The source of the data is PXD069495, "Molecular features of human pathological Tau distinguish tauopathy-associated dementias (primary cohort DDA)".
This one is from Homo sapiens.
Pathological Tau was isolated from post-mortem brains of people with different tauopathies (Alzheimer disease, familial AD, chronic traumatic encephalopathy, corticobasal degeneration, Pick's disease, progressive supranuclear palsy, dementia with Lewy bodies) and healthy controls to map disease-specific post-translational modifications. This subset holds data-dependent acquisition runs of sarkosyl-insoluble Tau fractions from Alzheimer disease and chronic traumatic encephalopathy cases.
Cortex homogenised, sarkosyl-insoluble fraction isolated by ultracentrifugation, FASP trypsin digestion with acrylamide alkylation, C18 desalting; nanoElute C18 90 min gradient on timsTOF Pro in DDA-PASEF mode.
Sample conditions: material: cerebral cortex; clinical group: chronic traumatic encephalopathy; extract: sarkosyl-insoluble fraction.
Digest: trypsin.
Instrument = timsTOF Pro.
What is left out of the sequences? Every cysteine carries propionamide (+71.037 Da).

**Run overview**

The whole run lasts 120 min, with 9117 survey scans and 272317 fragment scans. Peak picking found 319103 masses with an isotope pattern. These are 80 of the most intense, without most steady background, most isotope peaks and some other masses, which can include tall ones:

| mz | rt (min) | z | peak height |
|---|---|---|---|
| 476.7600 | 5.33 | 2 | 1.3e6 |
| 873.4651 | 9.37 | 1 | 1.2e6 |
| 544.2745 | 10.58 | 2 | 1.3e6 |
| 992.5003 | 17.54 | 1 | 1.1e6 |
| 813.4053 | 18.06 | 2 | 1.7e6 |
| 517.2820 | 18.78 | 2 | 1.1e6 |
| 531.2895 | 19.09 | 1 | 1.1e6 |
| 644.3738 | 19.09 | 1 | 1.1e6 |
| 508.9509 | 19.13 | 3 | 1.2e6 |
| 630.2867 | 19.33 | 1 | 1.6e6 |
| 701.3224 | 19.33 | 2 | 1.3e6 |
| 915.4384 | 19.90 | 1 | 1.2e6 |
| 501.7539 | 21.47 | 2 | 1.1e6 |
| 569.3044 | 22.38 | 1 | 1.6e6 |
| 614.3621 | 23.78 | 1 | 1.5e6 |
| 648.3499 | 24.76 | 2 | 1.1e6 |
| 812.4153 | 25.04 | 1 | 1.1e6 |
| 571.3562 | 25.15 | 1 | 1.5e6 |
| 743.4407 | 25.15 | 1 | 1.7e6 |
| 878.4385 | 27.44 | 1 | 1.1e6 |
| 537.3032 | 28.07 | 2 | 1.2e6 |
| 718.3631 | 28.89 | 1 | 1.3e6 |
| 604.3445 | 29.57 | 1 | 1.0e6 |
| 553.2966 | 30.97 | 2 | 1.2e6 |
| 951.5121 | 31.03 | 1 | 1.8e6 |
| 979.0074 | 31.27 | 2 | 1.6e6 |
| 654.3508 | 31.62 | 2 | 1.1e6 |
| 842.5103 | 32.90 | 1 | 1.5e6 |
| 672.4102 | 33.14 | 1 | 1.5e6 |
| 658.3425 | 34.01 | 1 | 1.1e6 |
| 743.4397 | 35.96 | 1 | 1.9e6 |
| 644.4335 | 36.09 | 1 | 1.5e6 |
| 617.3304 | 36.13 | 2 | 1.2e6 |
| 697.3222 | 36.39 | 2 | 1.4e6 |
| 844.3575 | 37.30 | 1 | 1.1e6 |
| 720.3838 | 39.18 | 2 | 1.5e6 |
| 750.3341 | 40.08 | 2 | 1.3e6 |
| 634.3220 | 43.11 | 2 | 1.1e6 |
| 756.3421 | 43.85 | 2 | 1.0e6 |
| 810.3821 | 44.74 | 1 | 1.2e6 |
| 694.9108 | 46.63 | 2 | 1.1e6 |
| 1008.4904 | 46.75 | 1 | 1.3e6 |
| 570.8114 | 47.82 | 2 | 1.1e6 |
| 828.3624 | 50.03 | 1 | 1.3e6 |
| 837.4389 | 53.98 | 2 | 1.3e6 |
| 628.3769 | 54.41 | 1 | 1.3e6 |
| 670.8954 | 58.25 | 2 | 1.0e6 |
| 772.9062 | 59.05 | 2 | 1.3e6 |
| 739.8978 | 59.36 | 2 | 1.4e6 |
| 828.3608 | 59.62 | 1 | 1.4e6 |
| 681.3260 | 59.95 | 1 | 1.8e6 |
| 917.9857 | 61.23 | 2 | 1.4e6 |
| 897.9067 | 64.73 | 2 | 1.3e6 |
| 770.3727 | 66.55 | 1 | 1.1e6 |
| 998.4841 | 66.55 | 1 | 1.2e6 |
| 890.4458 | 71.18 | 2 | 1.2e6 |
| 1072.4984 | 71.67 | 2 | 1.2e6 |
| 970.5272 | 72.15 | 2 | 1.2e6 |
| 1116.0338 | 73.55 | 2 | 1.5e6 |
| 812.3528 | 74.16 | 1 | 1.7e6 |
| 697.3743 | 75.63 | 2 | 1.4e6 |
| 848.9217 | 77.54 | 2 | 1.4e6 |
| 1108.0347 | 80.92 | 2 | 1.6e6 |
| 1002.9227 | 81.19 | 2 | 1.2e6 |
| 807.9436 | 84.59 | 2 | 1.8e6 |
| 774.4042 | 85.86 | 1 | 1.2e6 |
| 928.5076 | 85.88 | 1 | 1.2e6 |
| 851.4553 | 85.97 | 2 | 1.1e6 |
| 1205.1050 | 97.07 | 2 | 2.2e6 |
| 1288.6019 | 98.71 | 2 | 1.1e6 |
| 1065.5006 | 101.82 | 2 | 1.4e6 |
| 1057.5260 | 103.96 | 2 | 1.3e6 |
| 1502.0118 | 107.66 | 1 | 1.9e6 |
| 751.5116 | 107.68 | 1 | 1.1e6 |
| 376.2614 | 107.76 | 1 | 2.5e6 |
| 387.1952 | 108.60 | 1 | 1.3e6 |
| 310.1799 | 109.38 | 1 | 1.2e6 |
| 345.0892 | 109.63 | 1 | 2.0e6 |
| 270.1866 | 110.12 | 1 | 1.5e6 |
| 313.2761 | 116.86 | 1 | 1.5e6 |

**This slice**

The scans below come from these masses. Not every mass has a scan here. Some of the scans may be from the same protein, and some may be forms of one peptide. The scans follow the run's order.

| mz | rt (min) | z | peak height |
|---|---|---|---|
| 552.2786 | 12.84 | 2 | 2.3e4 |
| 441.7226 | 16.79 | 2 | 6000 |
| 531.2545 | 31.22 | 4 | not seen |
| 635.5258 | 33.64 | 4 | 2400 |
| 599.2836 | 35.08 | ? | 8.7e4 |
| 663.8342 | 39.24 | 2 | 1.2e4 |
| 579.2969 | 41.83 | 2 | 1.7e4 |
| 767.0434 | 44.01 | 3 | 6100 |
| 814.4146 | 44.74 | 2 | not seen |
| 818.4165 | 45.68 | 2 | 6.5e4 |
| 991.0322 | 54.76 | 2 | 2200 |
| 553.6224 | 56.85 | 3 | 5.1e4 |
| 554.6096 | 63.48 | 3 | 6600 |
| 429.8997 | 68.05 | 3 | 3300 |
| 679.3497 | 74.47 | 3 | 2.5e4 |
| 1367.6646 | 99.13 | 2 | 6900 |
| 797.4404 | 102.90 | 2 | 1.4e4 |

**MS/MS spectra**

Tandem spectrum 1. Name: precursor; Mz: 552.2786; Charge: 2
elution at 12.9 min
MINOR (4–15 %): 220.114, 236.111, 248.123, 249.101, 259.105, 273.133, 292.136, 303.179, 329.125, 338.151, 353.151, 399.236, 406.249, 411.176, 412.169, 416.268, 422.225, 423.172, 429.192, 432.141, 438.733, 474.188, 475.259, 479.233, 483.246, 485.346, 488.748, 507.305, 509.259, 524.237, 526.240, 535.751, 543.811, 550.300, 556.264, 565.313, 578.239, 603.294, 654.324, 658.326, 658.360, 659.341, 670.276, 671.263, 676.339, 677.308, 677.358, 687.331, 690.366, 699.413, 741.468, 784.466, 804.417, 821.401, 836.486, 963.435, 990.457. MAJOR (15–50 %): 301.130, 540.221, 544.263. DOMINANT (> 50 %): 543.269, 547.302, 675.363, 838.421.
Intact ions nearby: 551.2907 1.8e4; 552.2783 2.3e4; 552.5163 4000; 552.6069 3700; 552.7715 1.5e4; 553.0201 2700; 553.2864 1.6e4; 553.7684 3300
Proposed peptide: QHYQMIQR
Est. probability: 99%
Assignments: 303.179 (y2 +QR), 416.268 (y3 +I), 547.302 (y4 +M), 675.363 (y5 +Q), 838.421 (y6 +Y), 429.192 (b3 +QHY), 399.236 (y3-NH3), 658.326 (y5-NH3), 821.401 (y6-NH3), 249.101 (b2-NH3), 411.176 (b3-H2O), 412.169 (b3-NH3), 540.221 (b4-NH3), 670.276 (b5-H2O), 671.263 (b5-NH3), 543.269 (precursor-H2O++), 273.133 (int(HY-CO)), 301.130 (int(HY)), 423.172 (int(YQM))

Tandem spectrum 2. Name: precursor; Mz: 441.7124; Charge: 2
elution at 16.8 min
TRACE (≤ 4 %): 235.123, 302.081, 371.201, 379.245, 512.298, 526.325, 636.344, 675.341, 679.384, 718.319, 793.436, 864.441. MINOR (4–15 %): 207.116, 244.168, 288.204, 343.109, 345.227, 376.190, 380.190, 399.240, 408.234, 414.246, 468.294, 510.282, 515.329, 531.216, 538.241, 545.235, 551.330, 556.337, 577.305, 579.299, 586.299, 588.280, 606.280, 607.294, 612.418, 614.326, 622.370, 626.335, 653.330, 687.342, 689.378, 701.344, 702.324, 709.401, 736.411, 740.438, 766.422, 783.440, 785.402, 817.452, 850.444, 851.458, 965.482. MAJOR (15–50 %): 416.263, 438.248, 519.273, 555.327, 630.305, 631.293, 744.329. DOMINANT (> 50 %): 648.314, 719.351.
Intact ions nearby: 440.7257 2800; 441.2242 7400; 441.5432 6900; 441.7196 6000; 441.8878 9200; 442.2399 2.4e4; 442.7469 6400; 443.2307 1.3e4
Proposed peptide: YAECGLR
Est. probability: 99%
Assignments: 288.204 (y2 +LR), 345.227 (y3 +G), 519.273 (y4 +C), 648.314 (y5 +E), 719.351 (y6 +A), 630.305 (y5-H2O), 631.293 (y5-NH3), 701.344 (y6-H2O), 702.324 (y6-NH3), 207.116 (a2)

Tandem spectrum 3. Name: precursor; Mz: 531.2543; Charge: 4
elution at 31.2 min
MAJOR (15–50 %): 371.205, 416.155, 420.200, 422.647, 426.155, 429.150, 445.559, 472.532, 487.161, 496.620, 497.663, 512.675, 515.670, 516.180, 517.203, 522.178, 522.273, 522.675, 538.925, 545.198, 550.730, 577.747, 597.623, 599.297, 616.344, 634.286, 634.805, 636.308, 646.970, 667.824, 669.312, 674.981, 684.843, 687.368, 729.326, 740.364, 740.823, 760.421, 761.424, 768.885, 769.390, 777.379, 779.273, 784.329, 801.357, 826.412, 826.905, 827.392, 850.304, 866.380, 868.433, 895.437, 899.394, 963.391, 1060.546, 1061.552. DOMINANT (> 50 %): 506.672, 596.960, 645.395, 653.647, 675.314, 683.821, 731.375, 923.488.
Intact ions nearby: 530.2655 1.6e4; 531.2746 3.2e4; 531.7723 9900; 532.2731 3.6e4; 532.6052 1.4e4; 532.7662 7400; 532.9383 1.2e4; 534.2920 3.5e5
Proposed peptide: VSM(ox)HDYEALHYDKEQLK
Est. probability: 99%
Assignments: 645.395 (y5), 760.421 (y6 +D), 923.488 (y7 +Y), 1060.546 (y8 +H), 687.368 (y11++ +EAL), 768.885 (y12++ +Y), 826.412 (y13++ +D), 596.960 (y14+++ +H), 674.981 (y16+++ +SM(ox)), 675.314 (y16+++ M+1), 769.390 (y12++ M+1), 1061.552 (y8 M+1)

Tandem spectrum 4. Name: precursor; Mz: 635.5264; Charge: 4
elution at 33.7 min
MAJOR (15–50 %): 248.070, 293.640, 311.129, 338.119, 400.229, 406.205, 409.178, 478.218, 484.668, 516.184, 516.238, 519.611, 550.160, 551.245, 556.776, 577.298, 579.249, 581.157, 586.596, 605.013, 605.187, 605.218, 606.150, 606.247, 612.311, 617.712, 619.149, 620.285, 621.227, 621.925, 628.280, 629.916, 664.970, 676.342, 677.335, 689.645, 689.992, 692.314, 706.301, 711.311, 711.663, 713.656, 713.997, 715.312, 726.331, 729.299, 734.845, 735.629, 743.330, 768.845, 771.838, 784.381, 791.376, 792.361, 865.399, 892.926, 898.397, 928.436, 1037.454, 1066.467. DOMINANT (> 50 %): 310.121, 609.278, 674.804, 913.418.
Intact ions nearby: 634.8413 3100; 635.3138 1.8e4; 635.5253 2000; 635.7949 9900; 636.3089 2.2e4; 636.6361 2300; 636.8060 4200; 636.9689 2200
Proposed peptide: YCAGTM(ox)PWGHPGEHHDFEPQR
Est. probability: 99%
Assignments: 400.229 (y3 +PQR), 676.342 (y5 +FE), 791.376 (y6 +D), 928.436 (y7 +H), 674.804 (y11++), 743.330 (y12++ +H), 771.838 (y13++ +G), 913.418 (y15++ +PW), 609.278 (y15+++), 1037.454 (y17++ +TM(ox)), 551.245 (y19++++ +AG), 338.119 (b2 +YC), 621.925 (b16+++), 310.121 (a2), 478.218 (int(PWGH))

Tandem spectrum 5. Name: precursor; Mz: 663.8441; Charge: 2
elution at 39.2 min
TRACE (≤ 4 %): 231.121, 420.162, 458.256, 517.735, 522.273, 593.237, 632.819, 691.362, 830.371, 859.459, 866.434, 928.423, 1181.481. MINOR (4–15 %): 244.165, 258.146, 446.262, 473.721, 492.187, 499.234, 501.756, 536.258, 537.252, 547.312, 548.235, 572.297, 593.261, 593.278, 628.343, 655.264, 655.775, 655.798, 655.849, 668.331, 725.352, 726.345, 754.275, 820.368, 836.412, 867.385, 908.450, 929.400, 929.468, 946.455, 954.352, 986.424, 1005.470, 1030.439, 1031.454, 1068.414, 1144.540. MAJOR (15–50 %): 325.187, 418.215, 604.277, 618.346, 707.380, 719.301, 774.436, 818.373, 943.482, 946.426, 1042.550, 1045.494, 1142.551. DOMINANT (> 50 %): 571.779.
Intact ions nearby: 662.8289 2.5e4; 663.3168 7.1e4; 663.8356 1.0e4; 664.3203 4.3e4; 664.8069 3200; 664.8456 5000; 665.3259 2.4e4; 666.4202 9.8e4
Proposed peptide: AIPVQVDGEPCK
Est. probability: 99%
Assignments: 418.215 (y3 +PCK), 604.277 (y5 +GE), 719.301 (y6 +D), 818.373 (y7 +V), 946.426 (y8 +Q), 473.721 (y8++), 1045.494 (y9 +V), 1142.551 (y10 +P), 571.779 (y10++), 928.423 (y8-H2O), 929.400 (y8-NH3), 325.187 (int(PVQ))

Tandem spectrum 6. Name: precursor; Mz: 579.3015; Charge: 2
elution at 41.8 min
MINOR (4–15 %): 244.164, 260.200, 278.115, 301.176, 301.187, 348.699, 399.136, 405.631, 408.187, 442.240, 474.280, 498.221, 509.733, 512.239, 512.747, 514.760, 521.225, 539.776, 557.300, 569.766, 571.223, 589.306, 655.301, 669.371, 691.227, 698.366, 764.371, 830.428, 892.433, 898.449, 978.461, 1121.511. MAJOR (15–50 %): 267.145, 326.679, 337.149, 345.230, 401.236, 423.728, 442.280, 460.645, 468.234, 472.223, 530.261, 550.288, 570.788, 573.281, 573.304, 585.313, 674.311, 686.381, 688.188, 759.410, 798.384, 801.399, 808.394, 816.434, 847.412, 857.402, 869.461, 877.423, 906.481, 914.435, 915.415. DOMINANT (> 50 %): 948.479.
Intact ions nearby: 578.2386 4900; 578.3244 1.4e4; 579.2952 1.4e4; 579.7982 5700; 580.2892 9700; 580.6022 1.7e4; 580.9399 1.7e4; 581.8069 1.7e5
Proposed peptide: no reliable match

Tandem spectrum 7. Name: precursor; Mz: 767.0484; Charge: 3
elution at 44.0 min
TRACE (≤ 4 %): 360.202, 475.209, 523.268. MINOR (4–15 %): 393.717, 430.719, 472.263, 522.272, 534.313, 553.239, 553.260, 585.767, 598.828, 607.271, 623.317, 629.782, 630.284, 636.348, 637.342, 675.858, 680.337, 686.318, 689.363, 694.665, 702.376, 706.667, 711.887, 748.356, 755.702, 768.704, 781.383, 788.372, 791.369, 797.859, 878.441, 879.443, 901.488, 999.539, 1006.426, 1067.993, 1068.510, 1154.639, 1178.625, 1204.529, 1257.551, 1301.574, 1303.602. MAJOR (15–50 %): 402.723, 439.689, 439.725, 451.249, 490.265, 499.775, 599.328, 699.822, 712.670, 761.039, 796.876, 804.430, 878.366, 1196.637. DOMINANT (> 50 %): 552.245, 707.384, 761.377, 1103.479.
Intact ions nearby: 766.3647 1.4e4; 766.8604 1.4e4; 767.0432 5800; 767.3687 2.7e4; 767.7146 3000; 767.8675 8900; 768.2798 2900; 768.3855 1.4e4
Proposed peptide: SGLQHLAPPPPTPGAPCSESER
Est. probability: 99%
Assignments: 607.271 (y5), 878.366 (y7 +PC), 439.689 (y7++), 475.209 (y8++ +A), 1006.426 (y9 +G), 1103.479 (y10 +P), 552.245 (y10++), 1204.529 (y11 +T), 1301.574 (y12 +P), 699.822 (y13++ +P), 748.356 (y14++ +P), 796.876 (y15++ +P), 523.268 (b5), 636.348 (b6 +L), 707.384 (b7 +A), 804.430 (b8 +P), 402.723 (b8++), 901.488 (b9 +P), 451.249 (b9++), 499.775 (b10++ +P), 1196.637 (b12 +PT), 598.828 (b12++), 675.858 (b14++ +PG), 788.372 (y15-NH3++), 393.717 (b8-H2O++), 1178.625 (b12-H2O), 702.376 (b15-H2O++), 761.039 (precursor-H2O+++), 761.377 (precursor-NH3+++), 490.265 (int(PPPPT))

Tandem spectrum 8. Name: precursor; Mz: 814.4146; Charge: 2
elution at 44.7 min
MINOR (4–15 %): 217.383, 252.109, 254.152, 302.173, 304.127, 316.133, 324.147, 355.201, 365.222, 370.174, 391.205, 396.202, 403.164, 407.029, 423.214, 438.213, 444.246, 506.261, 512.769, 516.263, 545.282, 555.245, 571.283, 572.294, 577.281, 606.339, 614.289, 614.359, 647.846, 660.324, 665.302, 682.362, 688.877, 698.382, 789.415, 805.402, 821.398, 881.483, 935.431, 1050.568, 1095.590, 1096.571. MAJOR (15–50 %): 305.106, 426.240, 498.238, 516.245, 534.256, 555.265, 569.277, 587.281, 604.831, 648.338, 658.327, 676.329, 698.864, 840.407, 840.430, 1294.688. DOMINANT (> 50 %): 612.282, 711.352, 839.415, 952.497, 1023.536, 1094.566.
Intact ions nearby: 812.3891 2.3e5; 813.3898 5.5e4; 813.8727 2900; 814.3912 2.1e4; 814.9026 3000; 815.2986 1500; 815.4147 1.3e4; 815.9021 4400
Proposed peptide: TMTSLAALQVGGHGER
Est. probability: 99%
Assignments: 498.238 (y4), 555.265 (y5 +G), 612.282 (y6 +G), 711.352 (y7 +V), 839.415 (y8 +Q), 952.497 (y9 +L), 1023.536 (y10 +A), 1094.566 (y11 +A), 1294.688 (y13 +SL), 647.846 (y13++), 698.382 (y14++ +T), 534.256 (b5), 676.329 (b7 +AA), 789.415 (b8 +L), 821.398 (y8-H2O), 316.133 (b3-H2O), 403.164 (b4-H2O), 516.245 (b5-H2O), 587.281 (b6-H2O), 658.327 (b7-H2O), 506.261 (a5), 648.338 (a7), 805.402 (precursor-H2O++), 252.109 (int(GGH)), 302.173 (int(TSL))

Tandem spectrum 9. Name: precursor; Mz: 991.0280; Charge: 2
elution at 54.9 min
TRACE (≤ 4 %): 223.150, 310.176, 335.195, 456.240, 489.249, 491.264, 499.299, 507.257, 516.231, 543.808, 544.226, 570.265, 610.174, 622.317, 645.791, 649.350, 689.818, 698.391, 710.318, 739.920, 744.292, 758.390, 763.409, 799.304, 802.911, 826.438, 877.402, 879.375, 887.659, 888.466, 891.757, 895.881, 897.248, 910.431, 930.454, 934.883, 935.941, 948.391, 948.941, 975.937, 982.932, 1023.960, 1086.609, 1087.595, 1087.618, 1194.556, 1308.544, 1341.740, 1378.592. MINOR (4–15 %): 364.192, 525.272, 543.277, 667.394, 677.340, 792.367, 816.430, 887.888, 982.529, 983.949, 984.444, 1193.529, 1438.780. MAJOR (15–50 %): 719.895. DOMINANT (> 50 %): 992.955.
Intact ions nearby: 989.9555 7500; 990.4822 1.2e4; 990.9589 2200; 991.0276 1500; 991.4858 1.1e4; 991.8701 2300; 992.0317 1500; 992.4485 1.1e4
Proposed peptide: TSGPLSPPTGPPGPAPAGPAVR
Est. probability: 90%
Assignments: 499.299 (y5), 667.394 (y7 +PA), 1086.609 (y12), 543.808 (y12++), 1341.740 (y15 +PTG), 1438.780 (y16 +P), 719.895 (y16++), 763.409 (y17++ +S), 456.240 (b5), 543.277 (b6 +S), 525.272 (b6-H2O), 622.317 (b7-H2O), 982.529 (precursor-NH3++), 491.264 (int(PGPAPA)), 507.257 (int(PTGPPG)), 1087.618 (y12 M+1)

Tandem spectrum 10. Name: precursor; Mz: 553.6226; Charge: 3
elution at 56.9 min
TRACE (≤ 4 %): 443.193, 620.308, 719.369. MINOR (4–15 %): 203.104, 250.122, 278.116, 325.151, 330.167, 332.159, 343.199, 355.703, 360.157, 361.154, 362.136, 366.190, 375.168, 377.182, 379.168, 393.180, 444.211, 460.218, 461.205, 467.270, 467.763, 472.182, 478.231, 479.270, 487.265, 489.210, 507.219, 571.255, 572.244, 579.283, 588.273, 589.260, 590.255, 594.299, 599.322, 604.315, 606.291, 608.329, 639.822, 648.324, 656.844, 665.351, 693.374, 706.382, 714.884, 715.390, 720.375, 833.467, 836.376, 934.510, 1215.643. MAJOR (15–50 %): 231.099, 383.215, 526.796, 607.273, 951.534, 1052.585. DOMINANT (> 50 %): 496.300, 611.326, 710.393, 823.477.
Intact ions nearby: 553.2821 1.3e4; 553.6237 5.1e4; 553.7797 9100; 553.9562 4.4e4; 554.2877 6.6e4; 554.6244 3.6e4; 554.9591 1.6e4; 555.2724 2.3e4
Proposed peptide: TEVNYTQLVDLHAR
Est. probability: 99%
Assignments: 383.215 (y3 +HAR), 496.300 (y4 +L), 611.326 (y5 +D), 710.393 (y6 +V), 355.703 (y6++), 823.477 (y7 +L), 951.534 (y8 +Q), 1052.585 (y9 +T), 526.796 (y9++), 1215.643 (y10 +Y), 608.329 (y10++), 665.351 (y11++ +N), 714.884 (y12++ +V), 231.099 (b2 +TE), 330.167 (b3 +V), 444.211 (b4 +N), 607.273 (b5 +Y), 836.376 (b7 +TQ), 366.190 (y3-NH3), 479.270 (y4-NH3), 594.299 (y5-NH3), 693.374 (y6-NH3), 934.510 (y8-NH3), 467.270 (y8-H2O++), 467.763 (y8-NH3++), 599.322 (y10-H2O++), 656.844 (y11-NH3++), 706.382 (y12-NH3++), 589.260 (b5-H2O), 590.255 (b5-NH3), 203.104 (a2), 278.116 (int(NY)), 343.199 (int(TQL)), 375.168 (int(YTQ-H2O)), 377.182 (int(VNY)), 393.180 (int(YTQ)), 478.231 (int(VNYT)), 507.219 (int(NYTQ)), 715.390 (y12++ M+1)

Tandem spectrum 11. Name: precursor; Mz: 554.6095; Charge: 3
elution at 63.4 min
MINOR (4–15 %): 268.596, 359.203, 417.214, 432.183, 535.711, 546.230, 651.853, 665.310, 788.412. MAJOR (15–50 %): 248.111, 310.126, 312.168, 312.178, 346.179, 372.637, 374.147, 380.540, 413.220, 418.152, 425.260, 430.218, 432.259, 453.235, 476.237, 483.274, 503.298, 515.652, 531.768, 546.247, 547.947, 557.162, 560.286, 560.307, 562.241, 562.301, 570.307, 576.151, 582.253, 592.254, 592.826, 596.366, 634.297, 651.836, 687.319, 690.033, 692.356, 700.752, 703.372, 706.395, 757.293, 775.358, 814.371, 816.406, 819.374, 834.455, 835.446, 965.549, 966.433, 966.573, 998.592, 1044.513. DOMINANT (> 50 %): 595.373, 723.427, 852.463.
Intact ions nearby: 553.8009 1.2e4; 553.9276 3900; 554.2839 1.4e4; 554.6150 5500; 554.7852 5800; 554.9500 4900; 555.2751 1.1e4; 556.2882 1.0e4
Proposed peptide: EMVYCLEQGLIHR
Est. probability: 99%
Assignments: 312.178 (y2 +HR), 425.260 (y3 +I), 595.373 (y5 +GL), 723.427 (y6 +Q), 852.463 (y7 +E), 965.549 (y8 +L), 483.274 (y8++), 570.307 (y9++ +C), 651.836 (y10++ +Y), 706.395 (y6-NH3), 834.455 (y7-H2O), 835.446 (y7-NH3), 692.356 (y11-H2O++)

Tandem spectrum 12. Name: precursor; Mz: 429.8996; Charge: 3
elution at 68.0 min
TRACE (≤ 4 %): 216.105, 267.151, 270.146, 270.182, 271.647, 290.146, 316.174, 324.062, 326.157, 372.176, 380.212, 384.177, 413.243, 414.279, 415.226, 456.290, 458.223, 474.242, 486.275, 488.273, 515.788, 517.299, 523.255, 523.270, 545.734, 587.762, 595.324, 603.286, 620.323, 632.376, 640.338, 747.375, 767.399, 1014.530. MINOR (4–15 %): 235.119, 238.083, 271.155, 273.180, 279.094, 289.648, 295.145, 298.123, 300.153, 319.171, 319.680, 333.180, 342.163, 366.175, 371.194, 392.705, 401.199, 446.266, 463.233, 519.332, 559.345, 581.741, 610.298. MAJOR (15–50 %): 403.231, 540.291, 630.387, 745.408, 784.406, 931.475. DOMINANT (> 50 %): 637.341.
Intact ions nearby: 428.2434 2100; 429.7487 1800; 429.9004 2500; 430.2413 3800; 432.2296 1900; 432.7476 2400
Proposed peptide: SGLVFFPHLDR
Est. probability: 99%
Assignments: 290.146 (y2 +DR), 403.231 (y3 +L), 540.291 (y4 +H), 637.341 (y5 +P), 319.171 (y5++), 784.406 (y6 +F), 392.705 (y6++), 931.475 (y7 +F), 523.255 (y4-NH3), 620.323 (y5-NH3), 486.275 (b5-H2O), 235.119 (int(PH)), 267.151 (int(FF-CO)), 270.182 (int(GLV)), 295.145 (int(FF)), 366.175 (int(HLD))

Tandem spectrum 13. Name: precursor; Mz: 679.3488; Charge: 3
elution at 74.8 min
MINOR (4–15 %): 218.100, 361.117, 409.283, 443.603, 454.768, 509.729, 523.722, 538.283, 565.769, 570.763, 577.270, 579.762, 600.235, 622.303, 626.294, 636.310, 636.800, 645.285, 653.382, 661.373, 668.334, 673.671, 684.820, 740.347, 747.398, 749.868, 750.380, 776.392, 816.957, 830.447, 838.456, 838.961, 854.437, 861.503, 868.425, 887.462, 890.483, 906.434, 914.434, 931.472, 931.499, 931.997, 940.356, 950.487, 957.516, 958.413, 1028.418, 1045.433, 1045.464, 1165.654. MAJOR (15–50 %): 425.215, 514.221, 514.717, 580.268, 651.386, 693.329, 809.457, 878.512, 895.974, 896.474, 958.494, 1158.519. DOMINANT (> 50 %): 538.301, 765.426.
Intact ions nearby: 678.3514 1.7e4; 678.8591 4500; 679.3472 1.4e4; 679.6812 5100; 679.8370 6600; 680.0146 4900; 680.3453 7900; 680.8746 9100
Proposed peptide: CADQRPESSLLNLISYR
Est. probability: 99%
Assignments: 425.215 (y3 +SYR), 538.301 (y4 +I), 651.386 (y5 +L), 765.426 (y6 +N), 878.512 (y7 +L), 1165.654 (y10 +SSL), 838.456 (y14++), 895.974 (y15++ +D), 931.499 (y16++ +A), 361.117 (b3 +CAD), 645.285 (b5 +QR), 958.413 (b8 +PES), 1045.433 (b9 +S), 1158.519 (b10 +L), 579.762 (b10++), 636.310 (b11++ +L), 693.329 (b12++ +N), 749.868 (b13++ +L), 931.472 (b16++ +ISY), 887.462 (y15-NH3++), 1028.418 (b9-NH3), 514.221 (b9-H2O++), 514.717 (b9-NH3++), 570.763 (b10-H2O++), 684.820 (b12-NH3++), 218.100 (a2), 673.671 (precursor-NH3+++), 580.268 (b10++ M+1), 838.961 (y14++ M+1), 896.474 (y15++ M+1), 931.997 (y16++ M+1)

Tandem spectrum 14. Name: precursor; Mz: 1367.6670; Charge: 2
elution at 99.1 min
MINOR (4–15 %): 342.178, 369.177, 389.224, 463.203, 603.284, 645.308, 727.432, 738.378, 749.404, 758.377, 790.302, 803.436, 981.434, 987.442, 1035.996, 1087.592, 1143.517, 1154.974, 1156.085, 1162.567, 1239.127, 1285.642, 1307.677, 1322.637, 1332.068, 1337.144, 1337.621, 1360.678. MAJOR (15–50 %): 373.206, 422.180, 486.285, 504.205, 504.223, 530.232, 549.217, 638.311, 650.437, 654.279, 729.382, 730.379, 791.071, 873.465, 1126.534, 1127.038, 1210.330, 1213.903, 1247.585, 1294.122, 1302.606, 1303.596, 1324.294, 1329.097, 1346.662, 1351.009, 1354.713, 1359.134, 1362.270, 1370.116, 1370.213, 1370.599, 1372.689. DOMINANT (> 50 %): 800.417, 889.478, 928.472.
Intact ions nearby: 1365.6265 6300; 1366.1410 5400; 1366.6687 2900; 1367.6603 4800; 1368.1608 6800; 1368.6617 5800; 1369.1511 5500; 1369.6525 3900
Proposed peptide: CESLVDIYSQLQQEVGAAGGELEPK
Est. probability: 90%
Assignments: 373.206 (y3 +EPK), 486.285 (y4 +L), 729.382 (y7 +GGE), 800.417 (y8 +A), 928.472 (y10 +GA), 504.205 (b4), 603.284 (b5 +V), 1322.637 (b11), 1359.134 (precursor-NH3++)

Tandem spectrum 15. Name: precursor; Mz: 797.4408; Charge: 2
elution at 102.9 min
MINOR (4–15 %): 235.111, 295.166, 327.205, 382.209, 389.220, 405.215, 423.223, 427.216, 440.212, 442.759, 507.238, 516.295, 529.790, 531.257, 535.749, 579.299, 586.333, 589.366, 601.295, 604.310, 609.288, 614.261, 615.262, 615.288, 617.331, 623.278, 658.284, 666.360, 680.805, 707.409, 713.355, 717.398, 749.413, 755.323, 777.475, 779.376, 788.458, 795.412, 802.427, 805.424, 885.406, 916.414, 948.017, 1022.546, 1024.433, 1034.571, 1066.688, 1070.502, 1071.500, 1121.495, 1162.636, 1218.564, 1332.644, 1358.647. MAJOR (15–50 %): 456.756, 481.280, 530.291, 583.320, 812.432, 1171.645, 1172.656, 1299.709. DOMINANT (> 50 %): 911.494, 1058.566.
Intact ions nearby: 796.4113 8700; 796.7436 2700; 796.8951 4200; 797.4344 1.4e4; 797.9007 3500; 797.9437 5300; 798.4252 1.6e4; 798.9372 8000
Proposed peptide: VPGINPSFVFLQLY
Est. probability: 90%
Assignments: 295.166 (y2 +LY), 423.223 (y3 +Q), 481.280 (b5), 812.432 (b8 +PSF), 911.494 (b9 +V), 1058.566 (b10 +F), 1171.645 (b11 +L), 1299.709 (b12 +Q), 405.215 (y3-H2O), 666.360 (y5-NH3), 795.412 (b8-NH3), 382.209 (int(PGIN)), 389.220 (int(FLQ))

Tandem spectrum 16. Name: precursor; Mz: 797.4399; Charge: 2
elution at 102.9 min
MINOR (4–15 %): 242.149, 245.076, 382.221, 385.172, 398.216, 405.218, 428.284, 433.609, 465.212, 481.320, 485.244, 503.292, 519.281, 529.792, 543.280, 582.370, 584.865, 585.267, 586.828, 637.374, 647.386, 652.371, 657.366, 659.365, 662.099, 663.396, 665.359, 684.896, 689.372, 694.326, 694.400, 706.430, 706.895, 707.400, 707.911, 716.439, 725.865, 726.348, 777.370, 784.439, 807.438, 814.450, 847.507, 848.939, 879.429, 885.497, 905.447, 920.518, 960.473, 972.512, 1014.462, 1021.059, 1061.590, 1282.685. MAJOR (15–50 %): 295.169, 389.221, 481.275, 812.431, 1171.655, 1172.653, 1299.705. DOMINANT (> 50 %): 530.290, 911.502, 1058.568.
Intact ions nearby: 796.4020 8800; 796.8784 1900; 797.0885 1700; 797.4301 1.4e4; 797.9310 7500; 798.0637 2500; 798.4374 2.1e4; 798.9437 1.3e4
Same precursor as scan 15 and at about the same time. The peaks in common include that scan's b5, b8, b9, b10, b11, b12 and y2.
Proposed peptide: VPGINPSFVFLQLY
Est. probability: 98%
Assignments: 295.169 (y2 +LY), 481.275 (b5), 665.359 (b7 +PS), 812.431 (b8 +F), 911.502 (b9 +V), 1058.568 (b10 +F), 1171.655 (b11 +L), 1299.705 (b12 +Q), 519.281 (y4-NH3), 1282.685 (b12-NH3), 784.439 (a8), 389.221 (int(FLQ)), 1172.653 (b11 M+1)

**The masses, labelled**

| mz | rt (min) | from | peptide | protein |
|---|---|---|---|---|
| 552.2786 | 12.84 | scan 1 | QHYQMIQR | DGKZ |
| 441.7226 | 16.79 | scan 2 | YAECGLR | GPX4 |
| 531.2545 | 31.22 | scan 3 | VSM(ox)HDYEALHYDKEQLK | DGKZ |
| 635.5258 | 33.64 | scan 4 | YCAGTM(ox)PWGHPGEHHDFEPQR | DGKZ |
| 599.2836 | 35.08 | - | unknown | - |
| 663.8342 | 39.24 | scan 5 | AIPVQVDGEPCK | DGKZ |
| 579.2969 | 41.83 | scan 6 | unknown | - |
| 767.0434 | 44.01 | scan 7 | SGLQHLAPPPPTPGAPCSESER | DGKZ |
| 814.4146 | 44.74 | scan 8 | TMTSLAALQVGGHGER | DGKZ |
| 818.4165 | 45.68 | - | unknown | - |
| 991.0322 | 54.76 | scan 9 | TSGPLSPPTGPPGPAPAGPAVR | TSC2 |
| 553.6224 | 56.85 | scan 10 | TEVNYTQLVDLHAR | GPX4 |
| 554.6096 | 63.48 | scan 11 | EMVYCLEQGLIHR | TSC2 |
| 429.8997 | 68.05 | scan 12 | SGLVFFPHLDR | EXOG |
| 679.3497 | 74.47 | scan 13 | CADQRPESSLLNLISYR | TSC2 |
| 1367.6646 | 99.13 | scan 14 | CESLVDIYSQLQQEVGAAGGELEPK | STAT6 |
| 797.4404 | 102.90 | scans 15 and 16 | VPGINPSFVFLQLY | TSC2 |

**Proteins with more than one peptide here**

- Scans 1, 3, 4, 5, 7 and 8: 6 peptides of Diacylglycerol kinase zeta (DGKZ, Q13574). These scans cover residues 60-81, 533-553, 565-580, 594-605, 651-667 and 914-921 of its 928 residues.
- Scans 2 and 10: 2 peptides of Phospholipid hydroperoxide glutathione peroxidase GPX4 (GPX4, P36969). These scans cover residues 76-96 of its 197 residues.
- Scans 9, 11, 13, 15 and 16: 4 peptides of Tuberin (TSC2, P49815). These scans cover residues 414-430, 659-680, 787-799 and 1492-1505 of its 1807 residues.